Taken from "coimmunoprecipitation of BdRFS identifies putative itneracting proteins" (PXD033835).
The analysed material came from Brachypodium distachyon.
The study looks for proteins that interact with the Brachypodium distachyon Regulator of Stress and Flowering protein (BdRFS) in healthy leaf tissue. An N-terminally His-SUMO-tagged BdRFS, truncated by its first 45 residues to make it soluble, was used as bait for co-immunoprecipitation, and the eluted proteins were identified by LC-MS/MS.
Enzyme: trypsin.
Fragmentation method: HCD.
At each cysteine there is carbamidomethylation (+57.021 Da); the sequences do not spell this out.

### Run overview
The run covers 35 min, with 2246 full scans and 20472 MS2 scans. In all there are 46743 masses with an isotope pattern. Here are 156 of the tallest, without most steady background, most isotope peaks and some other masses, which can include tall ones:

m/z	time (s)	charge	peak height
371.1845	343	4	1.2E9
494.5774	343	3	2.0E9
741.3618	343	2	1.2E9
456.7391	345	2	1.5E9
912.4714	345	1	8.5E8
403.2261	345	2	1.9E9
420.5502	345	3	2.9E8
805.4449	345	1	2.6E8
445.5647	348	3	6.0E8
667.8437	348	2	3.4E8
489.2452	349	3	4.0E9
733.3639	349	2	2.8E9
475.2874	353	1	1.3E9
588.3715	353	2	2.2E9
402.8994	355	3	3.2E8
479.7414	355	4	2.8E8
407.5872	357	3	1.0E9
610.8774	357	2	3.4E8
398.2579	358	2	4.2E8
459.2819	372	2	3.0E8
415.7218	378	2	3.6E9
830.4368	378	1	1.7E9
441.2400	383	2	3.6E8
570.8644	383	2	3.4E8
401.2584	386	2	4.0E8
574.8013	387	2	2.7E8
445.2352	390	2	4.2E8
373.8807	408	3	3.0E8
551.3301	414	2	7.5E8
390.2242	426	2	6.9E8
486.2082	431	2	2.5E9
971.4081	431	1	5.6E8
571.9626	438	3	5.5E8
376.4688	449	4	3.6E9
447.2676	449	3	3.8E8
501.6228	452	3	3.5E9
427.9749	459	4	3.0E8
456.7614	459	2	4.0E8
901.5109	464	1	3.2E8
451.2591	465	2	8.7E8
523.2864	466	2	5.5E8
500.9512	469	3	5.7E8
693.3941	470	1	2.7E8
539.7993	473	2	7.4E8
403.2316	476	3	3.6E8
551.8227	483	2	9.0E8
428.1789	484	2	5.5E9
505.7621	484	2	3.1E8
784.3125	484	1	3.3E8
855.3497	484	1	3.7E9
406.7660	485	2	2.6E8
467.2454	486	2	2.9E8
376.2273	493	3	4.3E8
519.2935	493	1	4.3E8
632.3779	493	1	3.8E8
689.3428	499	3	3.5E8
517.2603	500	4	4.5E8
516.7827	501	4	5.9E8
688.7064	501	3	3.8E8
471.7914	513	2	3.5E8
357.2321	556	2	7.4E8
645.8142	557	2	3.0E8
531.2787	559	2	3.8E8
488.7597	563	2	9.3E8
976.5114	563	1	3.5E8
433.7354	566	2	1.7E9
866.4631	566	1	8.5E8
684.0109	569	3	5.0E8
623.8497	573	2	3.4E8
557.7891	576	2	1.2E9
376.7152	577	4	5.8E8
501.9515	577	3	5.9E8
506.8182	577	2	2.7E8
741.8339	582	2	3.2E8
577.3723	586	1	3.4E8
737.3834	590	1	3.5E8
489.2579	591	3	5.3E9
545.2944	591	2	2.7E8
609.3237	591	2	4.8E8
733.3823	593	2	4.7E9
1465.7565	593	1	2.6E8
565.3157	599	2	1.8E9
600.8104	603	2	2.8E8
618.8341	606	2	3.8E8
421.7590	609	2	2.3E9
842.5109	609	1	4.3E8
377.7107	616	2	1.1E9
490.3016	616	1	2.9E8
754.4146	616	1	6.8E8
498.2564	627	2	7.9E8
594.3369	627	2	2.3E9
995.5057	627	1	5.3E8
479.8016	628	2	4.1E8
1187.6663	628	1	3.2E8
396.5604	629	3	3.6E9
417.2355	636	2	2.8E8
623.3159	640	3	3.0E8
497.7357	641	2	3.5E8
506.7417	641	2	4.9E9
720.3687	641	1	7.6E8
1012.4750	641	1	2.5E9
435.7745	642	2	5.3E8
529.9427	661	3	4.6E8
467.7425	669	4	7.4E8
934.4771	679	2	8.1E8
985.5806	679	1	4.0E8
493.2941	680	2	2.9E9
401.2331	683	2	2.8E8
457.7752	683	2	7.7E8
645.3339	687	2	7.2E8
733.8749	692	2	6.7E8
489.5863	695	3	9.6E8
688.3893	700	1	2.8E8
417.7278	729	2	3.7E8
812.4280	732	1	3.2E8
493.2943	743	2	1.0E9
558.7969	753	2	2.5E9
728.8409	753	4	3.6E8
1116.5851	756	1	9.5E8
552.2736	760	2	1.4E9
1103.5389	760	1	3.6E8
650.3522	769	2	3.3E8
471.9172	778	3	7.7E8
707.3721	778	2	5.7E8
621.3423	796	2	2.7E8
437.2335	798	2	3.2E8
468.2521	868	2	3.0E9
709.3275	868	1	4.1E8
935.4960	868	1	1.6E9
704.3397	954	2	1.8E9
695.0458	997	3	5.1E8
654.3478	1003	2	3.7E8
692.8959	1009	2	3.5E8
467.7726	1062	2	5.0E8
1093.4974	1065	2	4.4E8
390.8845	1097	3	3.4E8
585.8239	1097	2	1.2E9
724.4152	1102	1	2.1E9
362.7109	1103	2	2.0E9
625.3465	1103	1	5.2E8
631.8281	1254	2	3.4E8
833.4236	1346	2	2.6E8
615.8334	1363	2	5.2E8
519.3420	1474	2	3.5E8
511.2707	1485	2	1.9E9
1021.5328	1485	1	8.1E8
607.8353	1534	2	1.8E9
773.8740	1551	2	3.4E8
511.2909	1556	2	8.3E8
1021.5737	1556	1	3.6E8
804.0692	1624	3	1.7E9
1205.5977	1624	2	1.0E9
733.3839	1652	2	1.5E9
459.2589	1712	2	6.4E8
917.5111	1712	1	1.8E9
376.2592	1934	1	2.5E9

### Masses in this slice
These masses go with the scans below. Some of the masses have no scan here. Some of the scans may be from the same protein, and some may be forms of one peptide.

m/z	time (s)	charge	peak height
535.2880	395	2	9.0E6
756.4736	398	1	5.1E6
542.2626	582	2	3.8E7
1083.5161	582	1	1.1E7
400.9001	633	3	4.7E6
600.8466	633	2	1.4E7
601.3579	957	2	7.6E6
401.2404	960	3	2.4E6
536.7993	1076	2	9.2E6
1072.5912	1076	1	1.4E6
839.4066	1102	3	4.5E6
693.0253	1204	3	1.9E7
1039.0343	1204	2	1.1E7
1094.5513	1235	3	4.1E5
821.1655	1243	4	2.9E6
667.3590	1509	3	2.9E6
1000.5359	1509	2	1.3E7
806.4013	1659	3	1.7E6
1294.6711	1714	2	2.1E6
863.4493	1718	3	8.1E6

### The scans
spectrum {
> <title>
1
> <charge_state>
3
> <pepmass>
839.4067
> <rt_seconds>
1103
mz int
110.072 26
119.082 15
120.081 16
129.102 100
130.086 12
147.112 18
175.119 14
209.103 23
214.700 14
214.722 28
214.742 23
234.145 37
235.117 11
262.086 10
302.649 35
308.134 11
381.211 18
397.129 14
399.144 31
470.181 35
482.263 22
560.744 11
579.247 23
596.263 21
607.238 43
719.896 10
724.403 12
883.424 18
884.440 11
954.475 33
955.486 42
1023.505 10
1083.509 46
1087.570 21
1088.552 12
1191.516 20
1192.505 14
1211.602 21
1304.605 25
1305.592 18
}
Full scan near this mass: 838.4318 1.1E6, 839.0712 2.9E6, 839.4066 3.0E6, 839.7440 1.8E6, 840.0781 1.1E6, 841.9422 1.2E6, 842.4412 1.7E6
Proposed peptide: TCHAHPTVSEALKEACLQTFSK picked at isotope +1
Confidence: 99%
From: Dihydrolipoyl dehydrogenase (LOC100823154, I1HF32)
Assigned peaks:
ion	m/z
Imm-H	110.072
Imm-F	120.081
y1-H2O+	129.102
y1-NH3+	130.086
y1+	147.112
internal HA	209.103
y2+	234.145
internal HP	235.117
b2+	262.086
y3+	381.211
b3+	399.144
b4+	470.181
y4+	482.263
b10++	560.744
a5+	579.247
b11++	596.263
b5+	607.238
y7+	883.424
y8+	954.475
y8+ isotope	955.486
y18++	1023.505
y9+	1083.509
b11+	1191.516
y10+	1211.602
b12+	1304.605

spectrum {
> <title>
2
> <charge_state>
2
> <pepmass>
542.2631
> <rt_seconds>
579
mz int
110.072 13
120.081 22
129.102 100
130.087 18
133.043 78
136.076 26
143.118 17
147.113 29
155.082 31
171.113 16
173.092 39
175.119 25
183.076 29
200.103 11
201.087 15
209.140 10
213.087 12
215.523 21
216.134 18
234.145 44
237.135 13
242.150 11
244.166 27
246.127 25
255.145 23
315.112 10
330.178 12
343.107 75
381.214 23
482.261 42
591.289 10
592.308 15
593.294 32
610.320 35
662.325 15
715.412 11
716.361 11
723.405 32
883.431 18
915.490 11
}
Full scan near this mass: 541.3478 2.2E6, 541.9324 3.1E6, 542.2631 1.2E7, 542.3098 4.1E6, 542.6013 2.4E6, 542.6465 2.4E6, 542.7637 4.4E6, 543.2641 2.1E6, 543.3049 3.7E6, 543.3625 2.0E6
Proposed peptide: EACLQTFSK
Confidence: 99%
From: Dihydrolipoyl dehydrogenase (LOC100823154, I1HF32)
Assigned peaks:
ion	m/z
Imm-F	120.081
y1-H2O+	129.102
y1-NH3+	130.087
Imm-C(cam)	133.043
y1+	147.113
a2+	173.092
b2-H2O+	183.076
b2+	201.087
y2-H2O+	216.134
y2+	234.145
internal LQ	242.150
b3-H2O+	343.107
y3+	381.214
y4+	482.261
y5-H2O+	592.308
y5-NH3+	593.294
y5+	610.320
y6+	723.405
y7+	883.431

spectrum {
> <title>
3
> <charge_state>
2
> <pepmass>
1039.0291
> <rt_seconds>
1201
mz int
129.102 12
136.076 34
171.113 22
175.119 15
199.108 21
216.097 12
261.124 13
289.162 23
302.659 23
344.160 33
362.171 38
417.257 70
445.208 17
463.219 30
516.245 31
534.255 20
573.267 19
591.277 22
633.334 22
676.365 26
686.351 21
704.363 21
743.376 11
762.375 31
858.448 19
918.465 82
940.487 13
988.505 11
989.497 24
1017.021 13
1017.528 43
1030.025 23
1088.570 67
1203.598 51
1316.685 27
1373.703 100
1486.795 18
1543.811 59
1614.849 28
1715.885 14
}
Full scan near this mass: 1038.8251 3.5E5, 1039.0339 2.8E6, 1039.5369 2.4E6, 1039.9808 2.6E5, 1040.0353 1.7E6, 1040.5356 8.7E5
Proposed peptide: TPYTAGLGLDAVGVETDKGGR
Confidence: 99%
From: Dihydrolipoyl dehydrogenase (LOC100823154, I1HF32)
Assigned peaks:
ion	m/z
Imm-Y	136.076
a2+	171.113
y1+	175.119
b2+	199.108
internal PY	261.124
y3+	289.162
b3-H2O+	344.160
b3+	362.171
y4+	417.257
b4-H2O+	445.208
b4+	463.219
b5-H2O+	516.245
b5+	534.255
b6-H2O+	573.267
b6+	591.277
y6+	633.334
a7+	676.365
b7-H2O+	686.351
b7+	704.363
b8-H2O+	743.376
y7+	762.375
y18++	858.448
y9+	918.465
y20++	988.505
b10+	989.497
y10+	1017.528
precursor-H2O++	1030.025
y11+	1088.570
y12+	1203.598
y13+	1316.685
y14+	1373.703
y15+	1486.795
y16+	1543.811
y17+	1614.849
y18+	1715.885

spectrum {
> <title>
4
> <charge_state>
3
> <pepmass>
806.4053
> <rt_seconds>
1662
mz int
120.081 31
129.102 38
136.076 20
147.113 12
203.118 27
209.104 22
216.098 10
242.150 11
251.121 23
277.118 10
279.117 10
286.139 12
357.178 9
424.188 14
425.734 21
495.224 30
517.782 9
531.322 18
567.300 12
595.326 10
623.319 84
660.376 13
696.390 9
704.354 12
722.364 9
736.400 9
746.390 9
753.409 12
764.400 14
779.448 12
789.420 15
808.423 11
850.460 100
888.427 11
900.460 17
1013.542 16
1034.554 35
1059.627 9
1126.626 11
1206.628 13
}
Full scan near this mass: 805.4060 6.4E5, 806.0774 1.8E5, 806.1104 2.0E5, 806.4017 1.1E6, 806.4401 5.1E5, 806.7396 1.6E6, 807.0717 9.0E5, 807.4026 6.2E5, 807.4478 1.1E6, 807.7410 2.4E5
Proposed peptide: FMTNVN(+0.98)GVYAIGDAIPGPMLAHK
Confidence: 70%
Alternative assignments: FMTN(+0.98)VNGVYAIGDAIPGPMLAHK [10%]
The doubt is over which residue is modified.
From: Dihydrolipoyl dehydrogenase (LOC100823154, I1HF32), if the peptide is right
Assigned peaks, taking the likeliest candidate:
ion	m/z
Imm-F	120.081
y1-H2O+	129.102
Imm-Y	136.076
y1+	147.113
internal AIG	242.150
a2+	251.121
b2+	279.117
internal IGD	286.139
internal AIGD	357.178
y8++	425.734
internal PGPMLA	567.300
y6+	696.390
y7+	753.409
y8+	850.460
y12+	1206.628

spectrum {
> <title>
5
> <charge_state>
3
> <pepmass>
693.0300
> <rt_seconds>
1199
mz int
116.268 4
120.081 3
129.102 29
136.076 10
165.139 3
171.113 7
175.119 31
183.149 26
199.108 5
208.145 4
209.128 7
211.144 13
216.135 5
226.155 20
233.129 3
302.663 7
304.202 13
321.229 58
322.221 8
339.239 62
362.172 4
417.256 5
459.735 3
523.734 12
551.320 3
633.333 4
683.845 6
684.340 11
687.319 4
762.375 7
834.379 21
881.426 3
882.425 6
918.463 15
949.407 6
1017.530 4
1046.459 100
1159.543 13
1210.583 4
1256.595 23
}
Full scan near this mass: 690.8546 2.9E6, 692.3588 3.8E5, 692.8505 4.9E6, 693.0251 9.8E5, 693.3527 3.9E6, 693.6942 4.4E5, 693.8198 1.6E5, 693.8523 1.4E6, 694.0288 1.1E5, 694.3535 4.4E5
The same neutral mass as scan 3, in a different charge state and at about the same time. The peaks in common include that scan's b2+, b3+, y1+, y4+, y6+, y7+, y9+ and y10+.
Proposed peptide: TPYTAGLGLDAVGVETDKGGR
Confidence: 90%
From: Dihydrolipoyl dehydrogenase (LOC100823154, I1HF32)
Assigned peaks:
ion	m/z
Imm-Y	136.076
a2+	171.113
y1+	175.119
b2+	199.108
y4++	209.128
b3+	362.172
y4+	417.256
y9++	459.735
y6+	633.333
y7+	762.375
y9+	918.463
y10+	1017.530
Probable co-eluting peptide: KPIPDFSFYDR [z=2] - b2+ 226.155, b3+ 339.239, b5+ 551.320, y6+ 834.379, y7+ 949.407, y8+ 1046.459, y9+ 1159.543, b10+ 1210.583, y10+ 1256.595

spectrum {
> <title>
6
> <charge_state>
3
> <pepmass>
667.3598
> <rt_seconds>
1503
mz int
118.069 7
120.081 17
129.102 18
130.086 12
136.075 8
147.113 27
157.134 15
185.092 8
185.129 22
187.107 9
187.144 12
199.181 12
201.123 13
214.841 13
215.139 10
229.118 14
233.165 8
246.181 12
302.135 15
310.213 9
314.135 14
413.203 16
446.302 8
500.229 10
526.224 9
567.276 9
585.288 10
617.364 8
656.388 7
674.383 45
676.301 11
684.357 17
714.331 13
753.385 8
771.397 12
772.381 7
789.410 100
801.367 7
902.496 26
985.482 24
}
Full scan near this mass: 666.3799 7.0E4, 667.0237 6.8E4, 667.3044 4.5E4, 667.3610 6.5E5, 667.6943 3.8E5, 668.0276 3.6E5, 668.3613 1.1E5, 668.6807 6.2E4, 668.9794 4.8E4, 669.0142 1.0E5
Proposed peptide: LASPSEVSVDLIDGGNTVVK
Confidence: 99%
From: Dihydrolipoyl dehydrogenase (LOC100823154, I1HF32)
Assigned peaks:
ion	m/z
y1-H2O+	129.102
y1-NH3+	130.086
y1+	147.113
a2+	157.134
internal SP	185.092
b2+	185.129
internal VS	187.107
internal TV	201.123
y4-NH3++	215.139
internal EV	229.118
y2+	246.181
internal SVD	302.135
internal PSE	314.135
internal PSEV	413.203
y4+	446.302
b6-H2O+	567.276
b6+	585.288
y6+	617.364
y7+	674.383
b7+	684.357
b8-H2O+	753.385
y8-NH3+	772.381
y8+	789.410
y9+	902.496
b10+	985.482

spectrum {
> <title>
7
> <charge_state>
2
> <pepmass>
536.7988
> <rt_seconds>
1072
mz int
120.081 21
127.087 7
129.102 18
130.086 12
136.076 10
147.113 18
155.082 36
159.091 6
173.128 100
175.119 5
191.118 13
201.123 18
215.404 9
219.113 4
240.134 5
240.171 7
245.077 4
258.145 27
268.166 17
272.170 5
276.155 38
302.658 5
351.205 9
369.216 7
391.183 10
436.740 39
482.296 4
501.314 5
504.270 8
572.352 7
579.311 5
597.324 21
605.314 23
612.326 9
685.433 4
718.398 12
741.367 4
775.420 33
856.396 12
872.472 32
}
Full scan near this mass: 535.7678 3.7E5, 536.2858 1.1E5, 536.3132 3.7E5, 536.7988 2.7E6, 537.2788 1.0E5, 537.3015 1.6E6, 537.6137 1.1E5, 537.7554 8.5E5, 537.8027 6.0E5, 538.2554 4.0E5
Proposed peptide: SLPGITIDEK
Confidence: 99%
From: Dihydrolipoyl dehydrogenase (LOC100823154, I1HF32)
Assigned peaks:
ion	m/z
internal PG-CO	127.087
y1-H2O+	129.102
y1-NH3+	130.086
y1+	147.113
internal PG	155.082
a2+	173.128
b2+	201.123
internal DE	245.077
y2-H2O+	258.145
internal LPG	268.166
y2+	276.155
internal PGIT	369.216
y3+	391.183
y8++	436.740
internal PGITI	482.296
y4+	504.270
internal PGITID	597.324
y5+	605.314
y6+	718.398
y7+	775.420
y8+	872.472

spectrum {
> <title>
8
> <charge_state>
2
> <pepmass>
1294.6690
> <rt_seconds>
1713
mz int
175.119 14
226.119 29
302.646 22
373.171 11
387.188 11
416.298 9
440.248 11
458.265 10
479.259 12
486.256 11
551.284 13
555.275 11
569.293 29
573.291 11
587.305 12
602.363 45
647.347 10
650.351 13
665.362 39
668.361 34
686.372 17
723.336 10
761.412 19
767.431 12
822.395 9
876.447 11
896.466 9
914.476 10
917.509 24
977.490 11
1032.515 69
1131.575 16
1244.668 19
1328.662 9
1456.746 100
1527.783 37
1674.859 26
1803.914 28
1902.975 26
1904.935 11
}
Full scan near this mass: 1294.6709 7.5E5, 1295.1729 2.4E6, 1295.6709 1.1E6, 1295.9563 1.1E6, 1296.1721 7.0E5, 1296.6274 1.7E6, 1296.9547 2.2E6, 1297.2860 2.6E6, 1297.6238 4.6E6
Proposed peptide: LGSEVTVVEFAPDIVPSMDGEIRK
Confidence: 99%
From: Dihydrolipoyl dehydrogenase (LOC100823154, I1HF32)
Assigned peaks:
ion	m/z
internal GSEV	373.171
b4+	387.188
y3+	416.298
b5+	486.256
b6-H2O+	569.293
b6+	587.305
y5+	602.363
b7-H2O+	668.361
b7+	686.372
b8-H2O+	767.431
b9-H2O+	896.466
b9+	914.476
y9+	1032.515
y10+	1131.575
y11+	1244.668
y13+	1456.746
y14+	1527.783
y15+	1674.859
y17+	1902.975

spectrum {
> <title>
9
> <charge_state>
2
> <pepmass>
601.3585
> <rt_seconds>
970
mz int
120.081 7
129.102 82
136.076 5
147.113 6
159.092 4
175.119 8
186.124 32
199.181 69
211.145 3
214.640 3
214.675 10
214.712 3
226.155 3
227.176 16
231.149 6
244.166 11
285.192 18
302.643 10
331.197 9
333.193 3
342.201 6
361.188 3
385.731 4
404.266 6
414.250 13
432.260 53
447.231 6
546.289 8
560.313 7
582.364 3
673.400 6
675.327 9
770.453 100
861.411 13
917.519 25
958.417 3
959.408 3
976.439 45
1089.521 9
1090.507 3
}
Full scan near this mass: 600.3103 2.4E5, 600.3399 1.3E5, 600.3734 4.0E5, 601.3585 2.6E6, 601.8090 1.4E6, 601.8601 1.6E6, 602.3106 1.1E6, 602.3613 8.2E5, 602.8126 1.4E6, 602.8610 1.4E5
Proposed peptide: VGKFPLLANSR
Confidence: 99%
From: Dihydrolipoyl dehydrogenase (LOC100823154, I1HF32)
Assigned peaks:
ion	m/z
Imm-F	120.081
a2+	129.102
y1+	175.119
internal GK	186.124
internal PL	211.145
b3+	285.192
internal GKF	333.193
y7++	385.731
a4+	404.266
b4-H2O+	414.250
b4+	432.260
y4+	447.231
y5+	560.313
y6+	673.400
y7+	770.453
y8+	917.519
Probable co-eluting peptide: IIDWENTSPK [z=2] - y1+ 147.113, b2+ 227.176, y2+ 244.166, y3+ 331.197, b3+ 342.201, y5+ 546.289, y6+ 675.327, y7+ 861.411, y8+ 976.439, y9+ 1089.521

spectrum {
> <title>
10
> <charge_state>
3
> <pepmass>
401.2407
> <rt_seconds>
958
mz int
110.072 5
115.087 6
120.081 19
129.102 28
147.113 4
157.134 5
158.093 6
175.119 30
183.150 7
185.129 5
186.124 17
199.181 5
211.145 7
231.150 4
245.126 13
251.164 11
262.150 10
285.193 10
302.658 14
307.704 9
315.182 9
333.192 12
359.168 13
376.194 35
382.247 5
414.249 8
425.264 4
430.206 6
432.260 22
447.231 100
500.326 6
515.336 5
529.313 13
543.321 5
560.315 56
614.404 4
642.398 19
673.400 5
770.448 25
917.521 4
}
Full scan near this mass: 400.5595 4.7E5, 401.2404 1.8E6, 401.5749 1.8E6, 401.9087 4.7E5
Same neutral mass as scan 9, at another charge and at about the same time. Recurring here: that scan's b3+, b4+, y1+, y4+, y5+, y6+, y7+ and y8+.
Proposed peptide: VGKFPLLANSR
Confidence: 99%
From: Dihydrolipoyl dehydrogenase (LOC100823154, I1HF32)
Assigned peaks:
ion	m/z
Imm-F	120.081
a2+	129.102
internal LA-CO	157.134
y1-NH3+	158.093
y1+	175.119
internal PL-CO	183.150
internal LA	185.129
internal GK	186.124
internal PL	211.145
y2-NH3+	245.126
y2+	262.150
b3+	285.193
internal GKF	333.192
y3-NH3+	359.168
y3+	376.194
b4-H2O+	414.249
y4-NH3+	430.206
b4+	432.260
y4+	447.231
b5+	529.313
y5+	560.315
a6+	614.404
b6+	642.398
y6+	673.400
y7+	770.448
y8+	917.521

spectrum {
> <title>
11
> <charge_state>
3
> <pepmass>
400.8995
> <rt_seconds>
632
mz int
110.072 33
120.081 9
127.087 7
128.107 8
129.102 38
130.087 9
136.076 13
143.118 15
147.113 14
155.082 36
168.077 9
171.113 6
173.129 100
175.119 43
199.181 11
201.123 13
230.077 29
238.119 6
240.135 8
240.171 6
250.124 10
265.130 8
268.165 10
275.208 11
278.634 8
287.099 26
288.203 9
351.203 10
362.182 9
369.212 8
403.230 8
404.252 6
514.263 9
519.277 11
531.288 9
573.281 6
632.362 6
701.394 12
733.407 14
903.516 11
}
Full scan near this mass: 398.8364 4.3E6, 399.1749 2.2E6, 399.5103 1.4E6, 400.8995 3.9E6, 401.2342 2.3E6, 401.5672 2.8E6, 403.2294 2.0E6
Against scan 7, the neutral mass is about 128.09 Da heavier. The peaks in common include scan 7's b2+ and y1+. Moved by the same mass: scan 7's y2+ to 404.252 (y3+ here), y3+ to 519.277 (y4+ here), y4+ to 632.362 (y5+ here), y5+ to 733.407 (y6+ here), y7+ to 903.516 (y8+ here).
Proposed peptide: SLPGITIDEKK
Confidence: 99%
From: Dihydrolipoyl dehydrogenase (LOC100823154, I1HF32)
Assigned peaks:
ion	m/z
y1-H2O+	129.102
y1-NH3+	130.087
y1+	147.113
a2+	173.129
b2+	201.123
internal LPG	268.165
y2+	275.208
internal PGIT	369.212
y3+	404.252
y4+	519.277
y5+	632.362
y6+	733.407
y8+	903.516

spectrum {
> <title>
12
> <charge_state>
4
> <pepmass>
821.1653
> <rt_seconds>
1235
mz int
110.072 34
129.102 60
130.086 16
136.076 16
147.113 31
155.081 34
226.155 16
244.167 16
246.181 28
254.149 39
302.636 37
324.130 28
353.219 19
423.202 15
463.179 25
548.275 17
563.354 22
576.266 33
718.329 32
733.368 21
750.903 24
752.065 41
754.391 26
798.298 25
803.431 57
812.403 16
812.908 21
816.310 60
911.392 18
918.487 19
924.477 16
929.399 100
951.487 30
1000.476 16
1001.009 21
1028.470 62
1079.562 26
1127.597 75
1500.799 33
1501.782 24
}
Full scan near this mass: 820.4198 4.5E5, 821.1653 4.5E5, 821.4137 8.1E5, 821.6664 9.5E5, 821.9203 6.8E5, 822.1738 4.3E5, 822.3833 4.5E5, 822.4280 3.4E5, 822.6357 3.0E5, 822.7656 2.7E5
Proposed peptide: EGHVDYDLVPGVVYTHPEVASVGKTEEQVK
Confidence: 90%
From: Dihydrolipoyl dehydrogenase (LOC100823154, I1HF32)
Assigned peaks:
ion	m/z
Imm-H	110.072
y1-H2O+	129.102
y1-NH3+	130.086
Imm-Y	136.076
y1+	147.113
internal PG	155.081
y2+	246.181
internal VPG	254.149
b3+	324.130
internal VPGV	353.219
b4+	423.202
y6+	733.368
y14++	750.903
y21+++	752.065
b7-H2O+	798.298
b7+	816.310
b8-H2O+	911.392
y8+	918.487
b8+	929.399
y17++	951.487
a9+	1000.476
y18++	1001.009
b9+	1028.470
y21++	1127.597
y14+	1500.799

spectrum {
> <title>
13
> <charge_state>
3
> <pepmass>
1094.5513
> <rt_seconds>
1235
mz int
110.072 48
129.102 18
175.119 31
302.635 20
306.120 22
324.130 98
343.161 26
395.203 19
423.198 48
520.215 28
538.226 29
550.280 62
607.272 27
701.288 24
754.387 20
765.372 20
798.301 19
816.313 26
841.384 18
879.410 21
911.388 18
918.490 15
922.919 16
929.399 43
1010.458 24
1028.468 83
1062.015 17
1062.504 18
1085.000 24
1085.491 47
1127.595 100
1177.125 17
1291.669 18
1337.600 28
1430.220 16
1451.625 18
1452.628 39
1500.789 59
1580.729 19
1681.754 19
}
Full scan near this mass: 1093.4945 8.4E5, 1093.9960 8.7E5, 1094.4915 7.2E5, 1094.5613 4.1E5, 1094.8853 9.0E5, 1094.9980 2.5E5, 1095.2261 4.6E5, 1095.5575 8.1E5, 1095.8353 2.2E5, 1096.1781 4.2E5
The same neutral mass as scan 12, in a different charge state and at about the same time. Shared peaks include that scan's b3+, b4+, b7+, b8+, b9+, y8+, y14+ and y21++.
Proposed peptide: EGHVDYDLVPGVVYTHPEVASVGKTEEQVK
Confidence: 90%
From: Dihydrolipoyl dehydrogenase (LOC100823154, I1HF32)
Assigned peaks:
ion	m/z
Imm-H	110.072
y1-H2O+	129.102
b3-H2O+	306.120
b3+	324.130
a4+	395.203
b4+	423.198
b5-H2O+	520.215
b5+	538.226
b6+	701.288
b7-H2O+	798.301
b7+	816.313
b8-H2O+	911.388
y8+	918.490
b8+	929.399
b9-H2O+	1010.458
b9+	1028.468
y21++	1127.595
y22++	1177.125
y26++	1430.220
y14+	1500.789

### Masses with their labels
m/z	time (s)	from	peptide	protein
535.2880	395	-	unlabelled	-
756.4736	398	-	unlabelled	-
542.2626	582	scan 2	EACLQTFSK	Dihydrolipoyl dehydrogenase (I1HF32)
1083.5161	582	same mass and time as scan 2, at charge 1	EACLQTFSK	Dihydrolipoyl dehydrogenase (I1HF32)
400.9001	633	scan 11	SLPGITIDEKK	Dihydrolipoyl dehydrogenase (I1HF32)
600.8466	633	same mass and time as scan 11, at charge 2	SLPGITIDEKK	Dihydrolipoyl dehydrogenase (I1HF32)
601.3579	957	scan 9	VGKFPLLANSR	Dihydrolipoyl dehydrogenase (I1HF32)
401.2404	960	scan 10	VGKFPLLANSR	Dihydrolipoyl dehydrogenase (I1HF32)
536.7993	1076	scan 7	SLPGITIDEK	Dihydrolipoyl dehydrogenase (I1HF32)
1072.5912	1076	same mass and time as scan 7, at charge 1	SLPGITIDEK	Dihydrolipoyl dehydrogenase (I1HF32)
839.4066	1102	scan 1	TCHAHPTVSEALKEACLQTFSK picked at isotope +1	Dihydrolipoyl dehydrogenase (I1HF32)
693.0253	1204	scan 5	TPYTAGLGLDAVGVETDKGGR	Dihydrolipoyl dehydrogenase (I1HF32)
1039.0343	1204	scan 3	TPYTAGLGLDAVGVETDKGGR	Dihydrolipoyl dehydrogenase (I1HF32)
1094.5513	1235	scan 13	EGHVDYDLVPGVVYTHPEVASVGKTEEQVK	Dihydrolipoyl dehydrogenase (I1HF32)
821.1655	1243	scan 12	EGHVDYDLVPGVVYTHPEVASVGKTEEQVK	Dihydrolipoyl dehydrogenase (I1HF32)
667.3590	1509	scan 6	LASPSEVSVDLIDGGNTVVK	Dihydrolipoyl dehydrogenase (I1HF32)
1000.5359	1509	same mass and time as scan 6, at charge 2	LASPSEVSVDLIDGGNTVVK	Dihydrolipoyl dehydrogenase (I1HF32)
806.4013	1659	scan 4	FMTNVN(+0.98)GVYAIGDAIPGPMLAHK (uncertain)	Dihydrolipoyl dehydrogenase (I1HF32), if the peptide is right
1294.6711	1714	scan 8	LGSEVTVVEFAPDIVPSMDGEIRK	Dihydrolipoyl dehydrogenase (I1HF32)
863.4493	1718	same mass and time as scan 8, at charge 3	LGSEVTVVEFAPDIVPSMDGEIRK	Dihydrolipoyl dehydrogenase (I1HF32)

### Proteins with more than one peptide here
- Scans 1, 2, 3, 5, 6, 7, 8, 9, 10, 11, 12 and 13: 9 peptides of Dihydrolipoyl dehydrogenase (LOC100823154, I1HF32). These scans cover residues 153-172, 186-196, 232-255, 311-331, 376-405, 413-423 and 478-499 of its 503 residues. Scan 4 may belong here too.